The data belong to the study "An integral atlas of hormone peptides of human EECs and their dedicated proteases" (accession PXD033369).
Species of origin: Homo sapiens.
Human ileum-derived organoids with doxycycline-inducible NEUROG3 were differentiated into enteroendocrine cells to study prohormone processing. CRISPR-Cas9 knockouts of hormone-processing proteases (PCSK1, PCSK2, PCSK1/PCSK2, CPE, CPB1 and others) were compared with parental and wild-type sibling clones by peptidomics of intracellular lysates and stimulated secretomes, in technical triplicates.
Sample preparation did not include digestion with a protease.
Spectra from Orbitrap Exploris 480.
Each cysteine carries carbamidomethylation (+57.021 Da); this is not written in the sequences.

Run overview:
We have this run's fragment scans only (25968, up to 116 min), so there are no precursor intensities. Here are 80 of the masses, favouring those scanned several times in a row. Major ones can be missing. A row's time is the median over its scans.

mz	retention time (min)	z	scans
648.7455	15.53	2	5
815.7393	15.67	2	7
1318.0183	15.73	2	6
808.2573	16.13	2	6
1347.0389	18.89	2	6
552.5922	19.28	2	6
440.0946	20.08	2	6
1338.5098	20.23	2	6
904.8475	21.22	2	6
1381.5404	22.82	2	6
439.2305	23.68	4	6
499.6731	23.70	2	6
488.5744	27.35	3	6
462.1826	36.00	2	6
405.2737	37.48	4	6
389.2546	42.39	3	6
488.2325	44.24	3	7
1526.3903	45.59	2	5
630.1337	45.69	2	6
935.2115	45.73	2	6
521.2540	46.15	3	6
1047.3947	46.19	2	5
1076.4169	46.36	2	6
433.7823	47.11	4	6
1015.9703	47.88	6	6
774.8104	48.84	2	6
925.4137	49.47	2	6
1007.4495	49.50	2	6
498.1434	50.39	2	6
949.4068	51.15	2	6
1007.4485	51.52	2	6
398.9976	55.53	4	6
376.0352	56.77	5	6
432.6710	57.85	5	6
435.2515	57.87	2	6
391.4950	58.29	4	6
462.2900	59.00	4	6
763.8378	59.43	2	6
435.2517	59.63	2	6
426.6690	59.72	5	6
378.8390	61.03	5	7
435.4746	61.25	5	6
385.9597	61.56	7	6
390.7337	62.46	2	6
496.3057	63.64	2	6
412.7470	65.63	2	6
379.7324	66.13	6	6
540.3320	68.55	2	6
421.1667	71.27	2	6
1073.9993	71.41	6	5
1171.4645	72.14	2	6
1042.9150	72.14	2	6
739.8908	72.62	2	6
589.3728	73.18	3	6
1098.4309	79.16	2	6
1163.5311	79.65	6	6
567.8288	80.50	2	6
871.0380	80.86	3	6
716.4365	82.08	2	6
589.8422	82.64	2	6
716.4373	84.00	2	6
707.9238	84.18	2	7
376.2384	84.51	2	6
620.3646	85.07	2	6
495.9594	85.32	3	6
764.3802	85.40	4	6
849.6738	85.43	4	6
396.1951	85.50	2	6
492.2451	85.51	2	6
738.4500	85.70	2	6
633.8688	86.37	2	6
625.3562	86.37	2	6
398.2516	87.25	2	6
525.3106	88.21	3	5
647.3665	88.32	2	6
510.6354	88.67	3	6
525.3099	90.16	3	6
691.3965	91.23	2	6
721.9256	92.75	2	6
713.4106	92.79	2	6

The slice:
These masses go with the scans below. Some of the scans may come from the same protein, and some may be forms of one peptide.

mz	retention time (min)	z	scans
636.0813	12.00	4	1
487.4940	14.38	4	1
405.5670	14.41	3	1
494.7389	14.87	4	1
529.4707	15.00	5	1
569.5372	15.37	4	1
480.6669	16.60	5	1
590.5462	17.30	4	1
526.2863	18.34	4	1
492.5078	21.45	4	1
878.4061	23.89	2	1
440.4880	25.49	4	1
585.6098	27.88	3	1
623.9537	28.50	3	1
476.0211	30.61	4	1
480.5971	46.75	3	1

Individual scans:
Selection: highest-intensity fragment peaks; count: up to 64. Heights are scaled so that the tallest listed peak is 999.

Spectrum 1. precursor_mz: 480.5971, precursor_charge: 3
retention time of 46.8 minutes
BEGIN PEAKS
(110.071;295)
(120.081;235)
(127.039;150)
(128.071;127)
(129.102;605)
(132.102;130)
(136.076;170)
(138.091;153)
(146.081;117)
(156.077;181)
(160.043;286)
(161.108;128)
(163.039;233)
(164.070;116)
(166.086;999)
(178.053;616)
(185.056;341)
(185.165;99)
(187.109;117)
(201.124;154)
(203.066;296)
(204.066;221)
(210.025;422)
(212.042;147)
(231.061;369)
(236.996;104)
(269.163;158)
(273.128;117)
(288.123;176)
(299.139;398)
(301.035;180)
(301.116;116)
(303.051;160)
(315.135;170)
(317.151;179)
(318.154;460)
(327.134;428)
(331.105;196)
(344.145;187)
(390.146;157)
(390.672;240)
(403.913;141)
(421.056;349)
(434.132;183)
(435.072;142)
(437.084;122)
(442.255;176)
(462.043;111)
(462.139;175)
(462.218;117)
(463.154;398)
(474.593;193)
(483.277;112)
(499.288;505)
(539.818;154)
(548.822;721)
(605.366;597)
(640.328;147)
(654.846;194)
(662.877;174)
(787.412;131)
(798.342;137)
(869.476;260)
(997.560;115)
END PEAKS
Leading candidate: DDLVKTKEELHL
Assignment confidence: 99%
From: Ezrin (EZR, P15311)
Assigned peaks: H immonium at 110.071; y1 at 132.102; a2 at 203.066; b2 at 231.061; y2 at 269.163; b3 at 344.145; y10^3+ at 403.913; y11^3+ at 442.255; parent-H2O^3+ at 474.593; y8^2+ at 499.288; y9-H2O^2+ at 539.818; y9^2+ at 548.822; y10^2+ at 605.366; y5 at 640.328; b11^2+ at 654.846; y11^2+ at 662.877; y7 at 869.476; y8 at 997.560

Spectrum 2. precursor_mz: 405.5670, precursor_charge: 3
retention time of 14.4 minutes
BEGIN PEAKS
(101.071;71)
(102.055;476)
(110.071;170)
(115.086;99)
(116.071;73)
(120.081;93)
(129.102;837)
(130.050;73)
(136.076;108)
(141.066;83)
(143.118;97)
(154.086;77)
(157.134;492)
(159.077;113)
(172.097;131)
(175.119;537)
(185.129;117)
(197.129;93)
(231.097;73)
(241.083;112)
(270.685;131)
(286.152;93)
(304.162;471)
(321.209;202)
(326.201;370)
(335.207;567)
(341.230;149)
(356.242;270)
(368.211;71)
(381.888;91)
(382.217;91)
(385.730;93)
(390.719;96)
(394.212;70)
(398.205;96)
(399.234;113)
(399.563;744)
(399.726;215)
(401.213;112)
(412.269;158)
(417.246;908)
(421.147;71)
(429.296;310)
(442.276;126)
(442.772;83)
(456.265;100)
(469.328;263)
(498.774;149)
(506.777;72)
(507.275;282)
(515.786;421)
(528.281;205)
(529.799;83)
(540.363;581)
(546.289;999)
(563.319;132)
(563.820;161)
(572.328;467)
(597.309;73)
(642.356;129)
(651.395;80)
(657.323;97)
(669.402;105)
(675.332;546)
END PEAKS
Leading candidate: ALRAKEELER
Assignment confidence: 99%
From: Ezrin (EZR, P15311)
Assigned peaks: E immonium at 102.055; a2 at 157.134; y1 at 175.119; b2 at 185.129; b5^2+ at 270.685; y2-H2O at 286.152; y2 at 304.162; b6-H2O^2+ at 326.201; b6^2+ at 335.207; b3 at 341.230; internal-RAK at 356.242; y9^3+ at 381.888; b7-H2O^2+ at 390.719; y3-H2O at 399.234; parent-H2O^3+ at 399.563; b7^2+ at 399.726; b4 at 412.269; y3 at 417.246; b8^2+ at 456.265; internal-LRAK at 469.328; y8-H2O^2+ at 506.777; y8-NH3^2+ at 507.275; y8^2+ at 515.786; y4-H2O at 528.281; b5 at 540.363; y4 at 546.289; y9-H2O^2+ at 563.319; y9-NH3^2+ at 563.820; y9^2+ at 572.328; b6-H2O at 651.395; y5-H2O at 657.323; b6 at 669.402; y5 at 675.332

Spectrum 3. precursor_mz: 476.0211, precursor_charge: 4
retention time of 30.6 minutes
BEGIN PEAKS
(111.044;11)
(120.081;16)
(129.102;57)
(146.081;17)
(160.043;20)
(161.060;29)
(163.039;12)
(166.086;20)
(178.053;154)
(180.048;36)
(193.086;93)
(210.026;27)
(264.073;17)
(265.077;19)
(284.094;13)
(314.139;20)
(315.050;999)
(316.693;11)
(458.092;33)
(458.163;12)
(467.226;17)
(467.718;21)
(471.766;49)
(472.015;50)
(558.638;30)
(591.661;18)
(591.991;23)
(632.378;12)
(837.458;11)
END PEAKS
Leading candidate: KVSAQEVRKENPLQFK
Assignment confidence: 60%
Not ruled out: other, probability 40%
From: Ezrin (EZR, P15311), if the peptide is right
Assigned peaks: F immonium at 120.081; y1-H2O at 129.102; y5^2+ at 316.693; parent-NH3^4+ at 471.766; parent-NH3^4+ iso1 at 472.015; y14^3+ at 558.638; y15^3+ at 591.661; y15^3+ iso1 at 591.991; y5 at 632.378; y14^2+ at 837.458

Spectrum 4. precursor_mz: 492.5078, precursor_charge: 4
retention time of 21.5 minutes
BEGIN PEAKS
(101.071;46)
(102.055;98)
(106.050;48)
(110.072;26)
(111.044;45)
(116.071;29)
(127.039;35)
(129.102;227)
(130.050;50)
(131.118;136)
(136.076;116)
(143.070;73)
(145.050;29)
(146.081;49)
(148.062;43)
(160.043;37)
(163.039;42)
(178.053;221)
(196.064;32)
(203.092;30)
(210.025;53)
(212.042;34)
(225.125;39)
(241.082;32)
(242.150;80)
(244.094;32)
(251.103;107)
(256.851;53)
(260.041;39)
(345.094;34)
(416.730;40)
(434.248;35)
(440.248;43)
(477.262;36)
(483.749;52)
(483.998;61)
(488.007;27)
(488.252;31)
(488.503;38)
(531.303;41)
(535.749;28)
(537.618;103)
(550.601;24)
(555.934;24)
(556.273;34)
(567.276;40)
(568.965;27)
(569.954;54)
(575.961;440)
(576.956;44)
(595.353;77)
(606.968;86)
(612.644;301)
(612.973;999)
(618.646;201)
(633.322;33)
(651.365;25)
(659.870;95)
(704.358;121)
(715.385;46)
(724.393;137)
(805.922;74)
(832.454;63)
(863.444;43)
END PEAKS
Leading candidate: LQDYEEKTKKAERELS
Assignment confidence: 99%
From: Ezrin (EZR, P15311)
Assigned peaks: Q immonium at 101.071; E immonium at 102.055; y1 at 106.050; Y immonium at 136.076; b2-NH3 at 225.125; b2 at 242.150; y7^2+ at 416.730; y11^3+ at 440.248; parent-H2O^4+ at 488.007; parent-NH3^4+ at 488.252; parent-NH3^4+ iso1 at 488.503; y9^2+ at 531.303; y13^3+ at 537.618; y14^3+ at 575.961; y10^2+ at 595.353; y15^3+ at 618.646; y5 at 633.322; y11^2+ at 659.870; y6 at 704.358; y12-H2O^2+ at 715.385; y12^2+ at 724.393; y13^2+ at 805.922; y7 at 832.454; y14^2+ at 863.444

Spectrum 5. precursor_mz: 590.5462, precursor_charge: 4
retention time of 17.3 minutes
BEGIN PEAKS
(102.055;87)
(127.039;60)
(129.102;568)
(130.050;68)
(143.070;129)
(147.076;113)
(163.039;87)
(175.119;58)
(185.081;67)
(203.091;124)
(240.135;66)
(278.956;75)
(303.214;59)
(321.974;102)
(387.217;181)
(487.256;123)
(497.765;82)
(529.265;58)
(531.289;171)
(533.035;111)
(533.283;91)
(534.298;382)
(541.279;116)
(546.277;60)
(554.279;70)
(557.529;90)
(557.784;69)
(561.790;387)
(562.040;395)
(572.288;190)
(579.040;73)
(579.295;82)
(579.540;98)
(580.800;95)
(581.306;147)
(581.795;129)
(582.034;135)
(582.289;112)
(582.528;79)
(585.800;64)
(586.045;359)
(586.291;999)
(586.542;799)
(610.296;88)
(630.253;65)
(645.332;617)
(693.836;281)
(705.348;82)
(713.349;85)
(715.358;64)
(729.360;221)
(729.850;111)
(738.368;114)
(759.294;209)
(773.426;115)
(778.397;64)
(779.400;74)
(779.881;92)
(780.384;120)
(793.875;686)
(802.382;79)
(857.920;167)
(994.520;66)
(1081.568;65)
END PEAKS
Leading candidate: DDRNEEKRITEAEKNERVQ
Assignment confidence: 99%
From: Ezrin (EZR, P15311)
Assigned peaks: E immonium at 102.055; y1-NH3 at 130.050; y1 at 147.076; b3-H2O^2+ at 185.081; y6^2+ at 387.217; y8^2+ at 487.256; y4 at 531.289; y17^4+ at 533.035; y17^4+ iso1 at 533.283; y13^3+ at 534.298; y18^4+ at 561.790; y18^4+ iso1 at 562.040; b14^3+ at 572.288; parent-H2O^4+ at 586.045; parent-NH3^4+ at 586.291; parent-NH3^4+ iso1 at 586.542; b15^3+ at 610.296; b5 at 630.253; y5 at 645.332; b11^2+ at 693.836; b17^3+ at 705.348; b12^2+ at 729.360; b18^3+ at 738.368; b6 at 759.294; y6 at 773.426; b13^2+ at 793.875; b14^2+ at 857.920

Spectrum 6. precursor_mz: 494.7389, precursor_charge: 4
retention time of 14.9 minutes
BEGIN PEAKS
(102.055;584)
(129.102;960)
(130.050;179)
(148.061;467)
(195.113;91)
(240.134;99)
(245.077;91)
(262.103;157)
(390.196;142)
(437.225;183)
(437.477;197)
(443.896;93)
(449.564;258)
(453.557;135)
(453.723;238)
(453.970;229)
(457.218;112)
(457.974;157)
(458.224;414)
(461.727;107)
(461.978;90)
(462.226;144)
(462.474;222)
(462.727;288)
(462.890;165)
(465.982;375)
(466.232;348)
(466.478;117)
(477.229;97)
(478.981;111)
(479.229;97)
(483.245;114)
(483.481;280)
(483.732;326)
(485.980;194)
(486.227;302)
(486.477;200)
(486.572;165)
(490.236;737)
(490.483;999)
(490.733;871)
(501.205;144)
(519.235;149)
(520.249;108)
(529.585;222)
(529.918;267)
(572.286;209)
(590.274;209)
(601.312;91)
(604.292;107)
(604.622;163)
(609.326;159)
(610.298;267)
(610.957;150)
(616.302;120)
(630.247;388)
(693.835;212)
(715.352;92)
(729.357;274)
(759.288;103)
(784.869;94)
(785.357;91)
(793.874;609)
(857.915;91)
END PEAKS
Against scan 5, the neutral mass is about 383.23 Da lighter. The peaks in common include scan 5's b5, b6, b11^2+, b12^2+, b13^2+, b14^2+, b14^3+ and b15^3+. Shifted by that mass, divided by the ion's charge: that scan's y4 to 148.061 (y1 here), y5 to 262.103 (y2 here), y6 to 390.196 (y3 here), y17^4+ to 437.225 (y14^4+ here), y18^4+ to 465.982 (y15^4+ here).
Leading candidate: DDRNEEKRITEAEKNE
Assignment confidence: 99%
From: Ezrin (EZR, P15311)
Assigned peaks: E immonium at 102.055; y1-H2O at 130.050; y1 at 148.061; y2-NH3 at 245.077; y2 at 262.103; y3 at 390.196; y14^4+ at 437.225; y14^4+ iso1 at 437.477; y11^3+ at 449.564; y8-H2O^2+ at 458.224; b11^3+ at 462.890; y15^4+ at 465.982; y15^4+ iso1 at 466.232; y15^4+ iso2 at 466.478; b12^3+ at 486.572; parent-H2O^4+ at 490.236; parent-NH3^4+ at 490.483; parent-NH3^4+ iso1 at 490.733; b4 at 501.205; y4 at 519.235; b13^3+ at 529.585; b13^3+ iso1 at 529.918; b14^3+ at 572.286; y5 at 590.274; y10^2+ at 609.326; b15^3+ at 610.298; b5 at 630.247; b11^2+ at 693.835; b12^2+ at 729.357; b6 at 759.288; b13-H2O^2+ at 784.869; b13-NH3^2+ at 785.357; b13^2+ at 793.874; b14^2+ at 857.915

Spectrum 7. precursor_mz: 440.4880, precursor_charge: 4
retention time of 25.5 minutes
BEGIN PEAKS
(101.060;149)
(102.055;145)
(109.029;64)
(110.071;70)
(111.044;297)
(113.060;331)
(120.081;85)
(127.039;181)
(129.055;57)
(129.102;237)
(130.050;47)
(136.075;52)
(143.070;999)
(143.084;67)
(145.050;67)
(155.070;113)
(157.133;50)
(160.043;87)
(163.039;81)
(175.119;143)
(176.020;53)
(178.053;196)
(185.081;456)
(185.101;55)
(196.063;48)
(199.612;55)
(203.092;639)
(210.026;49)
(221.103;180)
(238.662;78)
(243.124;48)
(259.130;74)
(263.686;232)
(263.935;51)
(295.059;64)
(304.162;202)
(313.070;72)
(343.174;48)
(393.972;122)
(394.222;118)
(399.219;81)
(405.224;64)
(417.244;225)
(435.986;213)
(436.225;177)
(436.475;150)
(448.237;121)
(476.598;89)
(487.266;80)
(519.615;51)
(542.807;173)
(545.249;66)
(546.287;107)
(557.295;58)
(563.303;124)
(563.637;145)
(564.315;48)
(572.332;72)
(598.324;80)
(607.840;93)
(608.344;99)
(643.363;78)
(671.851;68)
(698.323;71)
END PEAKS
Against scan 2, this peptide measures about 544.24 Da heavier. The peaks in common include that scan's y1, y2, y3, y4 and y9^2+. Moved by the same mass, divided by the ion's charge: that scan's b5^2+ to 542.807 (b10^2+ here), b7^2+ to 671.851 (b12^2+ here), y9^3+ to 563.303 (y14^3+ here).
Leading candidate: ADRMAALRAKEELER
Assignment confidence: 99%
From: Ezrin (EZR, P15311)
Assigned peaks: E immonium at 102.055; y1 at 175.119; y2 at 304.162; b3 at 343.174; y13^4+ at 393.972; y13^4+ iso1 at 394.222; b11^3+ at 405.224; y3 at 417.244; parent-H2O^4+ at 435.986; parent-NH3^4+ at 436.225; parent-NH3^4+ iso1 at 436.475; b12^3+ at 448.237; b10^2+ at 542.807; b5 at 545.249; y4 at 546.287; y14^3+ at 563.303; y14^3+ iso1 at 563.637; y9^2+ at 572.332; b11-H2O^2+ at 598.324; y10^2+ at 607.840; y10^2+ iso1 at 608.344; y11^2+ at 643.363; b12^2+ at 671.851

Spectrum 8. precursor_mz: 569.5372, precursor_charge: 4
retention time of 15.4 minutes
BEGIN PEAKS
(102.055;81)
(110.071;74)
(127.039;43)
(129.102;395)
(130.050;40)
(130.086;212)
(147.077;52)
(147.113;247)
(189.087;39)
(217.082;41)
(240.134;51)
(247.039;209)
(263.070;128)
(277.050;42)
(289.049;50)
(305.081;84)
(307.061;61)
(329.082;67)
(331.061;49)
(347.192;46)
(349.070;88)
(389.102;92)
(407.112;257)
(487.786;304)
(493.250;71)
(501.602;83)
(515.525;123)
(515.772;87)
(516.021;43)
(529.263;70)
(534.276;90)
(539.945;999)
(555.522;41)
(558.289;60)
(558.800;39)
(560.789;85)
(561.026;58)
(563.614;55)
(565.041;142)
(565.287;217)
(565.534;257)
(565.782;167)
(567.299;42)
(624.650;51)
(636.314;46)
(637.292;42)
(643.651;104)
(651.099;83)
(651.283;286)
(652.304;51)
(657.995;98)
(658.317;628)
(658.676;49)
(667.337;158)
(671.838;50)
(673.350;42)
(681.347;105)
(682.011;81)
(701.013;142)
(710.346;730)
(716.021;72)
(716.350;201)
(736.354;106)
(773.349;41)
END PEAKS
Leading candidate: SEGIRDDRNEEKRITEAEK
Assignment confidence: 90%
From: Ezrin (EZR, P15311)
Assigned peaks: E immonium at 102.055; y1-H2O at 129.102; y1-NH3 at 130.086; y1 at 147.113; a2 at 189.087; b2 at 217.082; y3 at 347.192; y8^2+ at 487.786; y12^3+ at 501.602; b13^3+ at 529.263; y13^3+ at 539.945; parent-H2O^4+ at 565.041; parent-NH3^4+ at 565.287; parent-NH3^4+ iso1 at 565.534; parent-NH3^4+ iso2 at 565.782; b16^3+ at 643.651; b11^2+ at 651.283; b6 at 658.317; b17^3+ at 667.337; b18^3+ at 710.346; b7 at 773.349

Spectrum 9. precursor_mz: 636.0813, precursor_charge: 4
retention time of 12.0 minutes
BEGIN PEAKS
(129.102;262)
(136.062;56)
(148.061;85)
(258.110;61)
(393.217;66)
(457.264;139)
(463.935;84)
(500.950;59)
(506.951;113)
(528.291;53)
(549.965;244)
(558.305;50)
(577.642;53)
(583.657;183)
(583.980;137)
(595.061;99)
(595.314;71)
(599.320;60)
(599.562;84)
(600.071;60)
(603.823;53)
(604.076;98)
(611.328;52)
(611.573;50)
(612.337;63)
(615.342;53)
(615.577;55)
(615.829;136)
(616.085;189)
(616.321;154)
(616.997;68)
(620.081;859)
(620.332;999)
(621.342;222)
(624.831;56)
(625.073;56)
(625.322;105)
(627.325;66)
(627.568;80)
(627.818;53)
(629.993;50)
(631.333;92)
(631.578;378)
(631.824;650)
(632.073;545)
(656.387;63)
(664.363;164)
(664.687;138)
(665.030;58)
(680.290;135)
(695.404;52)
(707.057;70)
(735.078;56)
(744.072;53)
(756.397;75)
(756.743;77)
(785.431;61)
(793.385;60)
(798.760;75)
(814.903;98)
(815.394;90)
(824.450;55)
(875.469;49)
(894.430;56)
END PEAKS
Leading candidate: SRQVGKEKGKYKEETIEKM[+15.9949]QE
Assignment confidence: 99%
From: Large ribosomal subunit protein uL24 (RPL26, P61254)
Assigned peaks: y1 at 148.061; y2-H2O at 258.110; b7^2+ at 393.217; b8^2+ at 457.264; b12^3+ at 463.935; b13^3+ at 506.951; b5 at 528.291; b14^3+ at 549.965; b15^3+ at 583.657; parent-CH4SO^4+ at 620.081; parent-CH4SO^4+ iso1 at 620.332; b16^3+ at 621.342; parent-H2O^4+ at 631.578; parent-NH3^4+ at 631.824; parent-NH3^4+ iso1 at 632.073; b6 at 656.387; b17^3+ at 664.363; y5 at 680.290; b12^2+ at 695.404; b18^3+ at 707.057; b7 at 785.431; y6 at 793.385; b20^3+ at 798.760; y13^2+ at 814.903; b14^2+ at 824.450; y7 at 894.430

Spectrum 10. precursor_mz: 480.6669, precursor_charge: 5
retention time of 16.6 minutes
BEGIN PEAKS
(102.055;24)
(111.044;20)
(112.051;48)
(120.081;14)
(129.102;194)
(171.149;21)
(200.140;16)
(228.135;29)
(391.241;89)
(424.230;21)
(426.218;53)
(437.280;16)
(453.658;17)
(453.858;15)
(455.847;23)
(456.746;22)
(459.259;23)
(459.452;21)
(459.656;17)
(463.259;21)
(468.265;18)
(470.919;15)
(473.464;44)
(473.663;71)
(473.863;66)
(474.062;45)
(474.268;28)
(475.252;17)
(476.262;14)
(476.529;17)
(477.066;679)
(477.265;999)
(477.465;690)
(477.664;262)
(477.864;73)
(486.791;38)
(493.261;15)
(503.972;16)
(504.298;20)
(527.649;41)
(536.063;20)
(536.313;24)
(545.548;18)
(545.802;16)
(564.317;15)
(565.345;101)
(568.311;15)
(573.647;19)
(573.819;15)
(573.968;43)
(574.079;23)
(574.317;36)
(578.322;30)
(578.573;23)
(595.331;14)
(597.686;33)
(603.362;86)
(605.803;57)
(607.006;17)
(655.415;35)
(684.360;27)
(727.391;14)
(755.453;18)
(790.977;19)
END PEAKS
Leading candidate: EEKTKEEKPEAKGVKEEVKLA
Assignment confidence: 60%
Not ruled out: other, probability 40%
From: Histone deacetylase 1 (HDAC1, Q13547), if the peptide is right
Assigned peaks: a1 at 102.055; internal-AK at 200.140; y11^3+ at 391.241; parent-H2O^5+ at 477.066; parent-NH3^5+ at 477.265; parent-NH3^5+ iso1 at 477.465; parent-NH3^5+ iso2 at 477.664; parent-NH3^5+ iso3 at 477.864; y9^2+ at 486.791; y16^3+ at 595.331; b10-H2O^2+ at 605.803

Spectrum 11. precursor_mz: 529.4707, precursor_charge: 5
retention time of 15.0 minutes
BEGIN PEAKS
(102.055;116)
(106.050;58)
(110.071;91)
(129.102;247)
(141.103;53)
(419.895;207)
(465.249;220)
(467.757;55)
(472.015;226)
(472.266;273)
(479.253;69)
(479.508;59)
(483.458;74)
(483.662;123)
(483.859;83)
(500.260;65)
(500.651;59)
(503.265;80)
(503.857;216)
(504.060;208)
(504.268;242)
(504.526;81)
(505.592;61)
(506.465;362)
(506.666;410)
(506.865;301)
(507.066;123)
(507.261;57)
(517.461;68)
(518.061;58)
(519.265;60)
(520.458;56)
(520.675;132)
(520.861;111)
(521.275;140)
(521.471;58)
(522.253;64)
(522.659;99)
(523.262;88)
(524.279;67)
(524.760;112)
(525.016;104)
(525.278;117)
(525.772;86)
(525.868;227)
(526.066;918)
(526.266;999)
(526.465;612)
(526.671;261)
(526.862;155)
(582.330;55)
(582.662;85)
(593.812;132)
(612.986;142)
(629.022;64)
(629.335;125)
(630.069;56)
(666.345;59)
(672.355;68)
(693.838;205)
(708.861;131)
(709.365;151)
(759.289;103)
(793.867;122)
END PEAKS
Compared with scan 5, the neutral mass is about 284.16 Da heavier. The peaks in common include scan 5's b6, b11^2+ and b13^2+. Shifted by that mass, divided by the ion's charge: that scan's y8^2+ to 629.335 (y10^2+ here), y13^3+ to 629.022 (y15^3+ here).
Leading candidate: DDRNEEKRITEAEKNERVQRQ
Assignment confidence: 90%
From: Ezrin (EZR, P15311)
Assigned peaks: E immonium at 102.055; y10^3+ at 419.895; y7^2+ at 465.249; y19^5+ at 483.458; y19^5+ iso1 at 483.662; y19^5+ iso2 at 483.859; y20^5+ at 506.465; y20^5+ iso1 at 506.666; y20^5+ iso2 at 506.865; y20^5+ iso3 at 507.066; b8^2+ at 522.253; parent-H2O^5+ at 525.868; parent-NH3^5+ at 526.066; parent-NH3^5+ iso1 at 526.266; parent-NH3^5+ iso2 at 526.465; y9^2+ at 593.812; y15^3+ at 629.022; y10^2+ at 629.335; b11^2+ at 693.838; b6 at 759.289; b13^2+ at 793.867

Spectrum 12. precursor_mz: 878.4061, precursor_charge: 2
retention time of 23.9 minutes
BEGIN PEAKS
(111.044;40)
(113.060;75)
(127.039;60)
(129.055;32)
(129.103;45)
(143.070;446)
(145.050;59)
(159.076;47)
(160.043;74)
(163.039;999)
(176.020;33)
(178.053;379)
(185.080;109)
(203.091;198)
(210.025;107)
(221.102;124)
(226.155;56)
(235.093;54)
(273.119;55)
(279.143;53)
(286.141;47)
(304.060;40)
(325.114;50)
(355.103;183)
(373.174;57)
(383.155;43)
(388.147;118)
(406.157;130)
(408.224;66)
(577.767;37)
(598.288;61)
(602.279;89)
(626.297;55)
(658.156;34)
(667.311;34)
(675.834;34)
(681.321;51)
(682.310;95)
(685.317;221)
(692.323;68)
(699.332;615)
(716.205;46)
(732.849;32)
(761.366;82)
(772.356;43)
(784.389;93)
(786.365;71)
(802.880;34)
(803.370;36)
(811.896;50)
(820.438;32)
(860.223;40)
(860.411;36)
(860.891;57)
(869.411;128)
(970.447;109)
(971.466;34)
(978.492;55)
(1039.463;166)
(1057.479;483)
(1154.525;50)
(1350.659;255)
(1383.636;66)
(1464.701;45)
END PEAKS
Leading candidate: GDLSPKGEGESPPVNGTD
Assignment confidence: 99%
From: MARCKS-related protein (MARCKSL1, P49006)
Assigned peaks: internal-GT at 159.076; internal-PK at 226.155; y2 at 235.093; internal-NGT at 273.119; b3 at 286.141; b4 at 373.174; y4-H2O at 388.147; y4 at 406.157; internal-PPVN at 408.224; b12^2+ at 577.767; internal-PKGEGE at 598.288; y6 at 602.279; b13^2+ at 626.297; b14-NH3^2+ at 667.311; b14^2+ at 675.834; y7-H2O at 681.321; y7-NH3 at 682.310; y14^2+ at 692.323; y7 at 699.332; b15^2+ at 732.849; b16^2+ at 761.366; b8 at 784.389; y8 at 786.365; b17-H2O^2+ at 802.880; b17-NH3^2+ at 803.370; b17^2+ at 811.896; parent-H2O^2+ at 869.411; b10 at 970.447; b11-H2O at 1039.463; b11 at 1057.479; b12 at 1154.525; b14 at 1350.659; y14 at 1383.636; b15 at 1464.701

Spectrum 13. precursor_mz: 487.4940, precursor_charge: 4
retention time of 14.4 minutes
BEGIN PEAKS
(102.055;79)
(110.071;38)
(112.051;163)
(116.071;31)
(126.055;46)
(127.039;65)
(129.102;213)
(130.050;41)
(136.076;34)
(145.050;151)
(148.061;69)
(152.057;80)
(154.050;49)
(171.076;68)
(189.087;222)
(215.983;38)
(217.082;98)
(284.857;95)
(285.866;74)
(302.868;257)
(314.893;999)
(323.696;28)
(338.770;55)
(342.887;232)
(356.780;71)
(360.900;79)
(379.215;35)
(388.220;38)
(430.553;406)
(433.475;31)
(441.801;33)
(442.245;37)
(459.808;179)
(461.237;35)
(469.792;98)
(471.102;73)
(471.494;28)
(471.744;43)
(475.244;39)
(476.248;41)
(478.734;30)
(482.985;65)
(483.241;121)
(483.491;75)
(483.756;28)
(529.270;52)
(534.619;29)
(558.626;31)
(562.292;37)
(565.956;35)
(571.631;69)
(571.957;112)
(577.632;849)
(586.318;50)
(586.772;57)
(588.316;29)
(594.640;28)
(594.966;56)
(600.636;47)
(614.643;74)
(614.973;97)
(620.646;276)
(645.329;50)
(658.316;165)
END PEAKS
Compared with scan 8, this peptide measures about 328.17 Da lighter. Recurring here: scan 8's b2 and b6. Moved by the same mass, divided by the ion's charge: that scan's y8^2+ to 323.696 (y5^2+ here), y13^3+ to 430.553 (y10^3+ here).
Leading candidate: SEGIRDDRNEEKRITE
Assignment confidence: 99%
From: Ezrin (EZR, P15311)
Assigned peaks: E immonium at 102.055; y1-H2O at 130.050; y1 at 148.061; a2 at 189.087; b2 at 217.082; y5^2+ at 323.696; y6-H2O^2+ at 379.215; y6^2+ at 388.220; y10^3+ at 430.553; y14^4+ at 433.475; parent-H2O^4+ at 482.985; parent-NH3^4+ at 483.241; parent-NH3^4+ iso1 at 483.491; y13^3+ at 558.626; y14^3+ at 577.632; b10^2+ at 586.772; b15^3+ at 600.636; y15^3+ at 620.646; y10^2+ at 645.329; b6 at 658.316

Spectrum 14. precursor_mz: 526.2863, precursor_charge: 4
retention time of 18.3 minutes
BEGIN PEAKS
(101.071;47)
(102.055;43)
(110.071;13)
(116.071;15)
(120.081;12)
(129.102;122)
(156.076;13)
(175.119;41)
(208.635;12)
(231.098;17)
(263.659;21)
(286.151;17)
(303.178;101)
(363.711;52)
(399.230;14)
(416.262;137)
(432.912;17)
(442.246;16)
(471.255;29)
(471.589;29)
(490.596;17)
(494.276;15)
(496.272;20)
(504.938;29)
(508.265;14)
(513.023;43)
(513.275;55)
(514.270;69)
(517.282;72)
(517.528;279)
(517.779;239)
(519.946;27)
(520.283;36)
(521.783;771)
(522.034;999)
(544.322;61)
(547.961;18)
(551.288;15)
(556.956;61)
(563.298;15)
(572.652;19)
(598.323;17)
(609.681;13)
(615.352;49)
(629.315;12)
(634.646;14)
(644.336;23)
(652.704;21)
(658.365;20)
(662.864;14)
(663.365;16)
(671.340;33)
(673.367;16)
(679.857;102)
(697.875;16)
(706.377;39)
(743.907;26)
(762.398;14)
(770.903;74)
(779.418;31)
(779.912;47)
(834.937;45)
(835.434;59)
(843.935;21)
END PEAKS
Leading candidate: EEKTKKAERELSEQIQR
Assignment confidence: 99%
From: Ezrin (EZR, P15311)
Assigned peaks: Q immonium at 101.071; a1 at 102.055; y1 at 175.119; y3^2+ at 208.635; a2 at 231.098; y2-NH3 at 286.151; y2 at 303.178; b6-H2O^2+ at 363.711; y3 at 416.262; y12^3+ at 496.272; parent-H2O^4+ at 521.783; parent-NH3^4+ at 522.034; y4 at 544.322; y14^3+ at 572.652; b5-H2O at 598.323; y15^3+ at 615.352; y10^2+ at 644.336; y16^3+ at 658.365; b11-H2O^2+ at 662.864; b11-NH3^2+ at 663.365; y11-NH3^2+ at 671.340; y5 at 673.367; y11^2+ at 679.857; b12-H2O^2+ at 706.377; y12^2+ at 743.907; b13-H2O^2+ at 770.903; b13^2+ at 779.912; b14-H2O^2+ at 834.937; b14-NH3^2+ at 835.434; b14^2+ at 843.935

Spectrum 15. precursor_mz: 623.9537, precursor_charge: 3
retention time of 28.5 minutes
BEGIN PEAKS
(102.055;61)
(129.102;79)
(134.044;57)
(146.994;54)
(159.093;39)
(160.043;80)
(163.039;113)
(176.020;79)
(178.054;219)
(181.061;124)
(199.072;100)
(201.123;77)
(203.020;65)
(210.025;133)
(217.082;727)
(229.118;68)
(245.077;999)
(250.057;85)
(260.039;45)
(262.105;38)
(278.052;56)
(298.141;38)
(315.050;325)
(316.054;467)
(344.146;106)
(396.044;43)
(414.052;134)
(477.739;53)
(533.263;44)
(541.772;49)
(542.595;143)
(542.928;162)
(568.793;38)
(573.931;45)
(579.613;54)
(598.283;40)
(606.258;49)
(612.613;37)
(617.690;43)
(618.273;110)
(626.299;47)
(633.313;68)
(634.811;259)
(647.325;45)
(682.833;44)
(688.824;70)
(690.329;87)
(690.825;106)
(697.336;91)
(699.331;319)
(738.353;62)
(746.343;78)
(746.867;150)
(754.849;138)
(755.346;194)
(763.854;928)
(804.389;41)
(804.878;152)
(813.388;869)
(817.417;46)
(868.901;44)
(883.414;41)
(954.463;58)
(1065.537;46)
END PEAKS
Leading candidate: DEVEEWQHRAKEAQD
Assignment confidence: 99%
From: Ezrin (EZR, P15311)
Assigned peaks: E immonium at 102.055; y1 at 134.044; W immonium at 159.093; internal-EV-CO at 201.123; a2 at 217.082; internal-EV at 229.118; b2 at 245.077; y2 at 262.105; b3 at 344.146; y8^2+ at 477.739; y9-NH3^2+ at 533.263; y9^2+ at 541.772; y13^3+ at 542.595; y13^3+ iso1 at 542.928; parent-NH3^3+ at 618.273; y10-NH3^2+ at 626.299; y10^2+ at 634.811; y11-H2O^2+ at 690.329; y11-NH3^2+ at 690.825; y11^2+ at 699.331; y12-H2O^2+ at 754.849; y12-NH3^2+ at 755.346; y12^2+ at 763.854; y13-H2O^2+ at 804.389; b13^2+ at 804.878; y13^2+ at 813.388; y7 at 817.417; b14^2+ at 868.901

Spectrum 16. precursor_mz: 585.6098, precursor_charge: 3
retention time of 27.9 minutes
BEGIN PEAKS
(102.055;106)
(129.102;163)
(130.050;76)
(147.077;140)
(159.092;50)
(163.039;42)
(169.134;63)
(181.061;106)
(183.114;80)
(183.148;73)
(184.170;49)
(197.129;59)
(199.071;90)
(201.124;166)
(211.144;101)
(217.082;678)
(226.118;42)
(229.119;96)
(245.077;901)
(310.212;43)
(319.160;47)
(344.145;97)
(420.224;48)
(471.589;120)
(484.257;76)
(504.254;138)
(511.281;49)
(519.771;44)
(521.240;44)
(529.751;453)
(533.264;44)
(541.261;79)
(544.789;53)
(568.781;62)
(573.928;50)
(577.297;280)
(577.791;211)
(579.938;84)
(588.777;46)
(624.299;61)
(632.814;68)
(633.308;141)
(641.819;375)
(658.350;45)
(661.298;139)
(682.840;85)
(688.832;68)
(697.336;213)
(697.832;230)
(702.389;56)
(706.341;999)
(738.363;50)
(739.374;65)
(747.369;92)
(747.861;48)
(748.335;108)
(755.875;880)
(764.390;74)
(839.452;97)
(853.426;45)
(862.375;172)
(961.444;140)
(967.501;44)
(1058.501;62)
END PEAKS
Relative to scan 15, the neutral mass is about 115.03 Da lighter. Shared peaks include that scan's b2 and b3. Moved by the same mass, divided by the ion's charge: scan 15's y2 to 147.077 (y1 here), y7 to 702.389 (y6 here), y8^2+ to 420.224 (y7^2+ here), y9^2+ to 484.257 (y8^2+ here), y10^2+ to 577.297 (y9^2+ here).
Leading candidate: DEVEEWQHRAKEAQ
Assignment confidence: 99%
From: Ezrin (EZR, P15311)
Assigned peaks: E immonium at 102.055; y1-NH3 at 130.050; y1 at 147.077; W immonium at 159.092; internal-EV-CO at 201.124; a2 at 217.082; internal-EV at 229.119; b2 at 245.077; b3 at 344.145; y7^2+ at 420.224; y8^2+ at 484.257; y12^3+ at 504.254; y9-NH3^2+ at 568.781; y9^2+ at 577.297; parent-NH3^3+ at 579.938; y10-H2O^2+ at 632.814; y10-NH3^2+ at 633.308; y10^2+ at 641.819; y11-H2O^2+ at 697.336; y11-NH3^2+ at 697.832; y6 at 702.389; y11^2+ at 706.341; y12^2+ at 755.875; y7 at 839.452; y8 at 967.501

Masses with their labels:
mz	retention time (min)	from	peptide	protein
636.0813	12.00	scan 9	SRQVGKEKGKYKEETIEKM[+15.9949]QE	RPL26
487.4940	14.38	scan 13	SEGIRDDRNEEKRITE	EZR
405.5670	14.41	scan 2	ALRAKEELER	EZR
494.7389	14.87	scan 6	DDRNEEKRITEAEKNE	EZR
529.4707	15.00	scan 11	DDRNEEKRITEAEKNERVQRQ	EZR
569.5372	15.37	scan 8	SEGIRDDRNEEKRITEAEK	EZR
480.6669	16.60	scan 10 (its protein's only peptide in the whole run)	EEKTKEEKPEAKGVKEEVKLA (uncertain)	HDAC1, if the peptide is right (rests on one peptide)
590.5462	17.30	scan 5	DDRNEEKRITEAEKNERVQ	EZR
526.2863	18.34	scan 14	EEKTKKAERELSEQIQR	EZR
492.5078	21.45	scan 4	LQDYEEKTKKAERELS	EZR
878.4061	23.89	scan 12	GDLSPKGEGESPPVNGTD	MARCKSL1
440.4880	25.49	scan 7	ADRMAALRAKEELER	EZR
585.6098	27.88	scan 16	DEVEEWQHRAKEAQ	EZR
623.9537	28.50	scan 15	DEVEEWQHRAKEAQD	EZR
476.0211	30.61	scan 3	KVSAQEVRKENPLQFK (uncertain)	EZR, if the peptide is right
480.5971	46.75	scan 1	DDLVKTKEELHL	EZR

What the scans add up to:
- Scans 1, 2, 4, 5, 6, 7, 8, 11, 13, 14, 15 and 16: 12 peptides of Ezrin (EZR, P15311). These scans cover residues 351-371, 391-405, 440-465 and 505-530 of its 586 residues. Scan 3 may belong here too.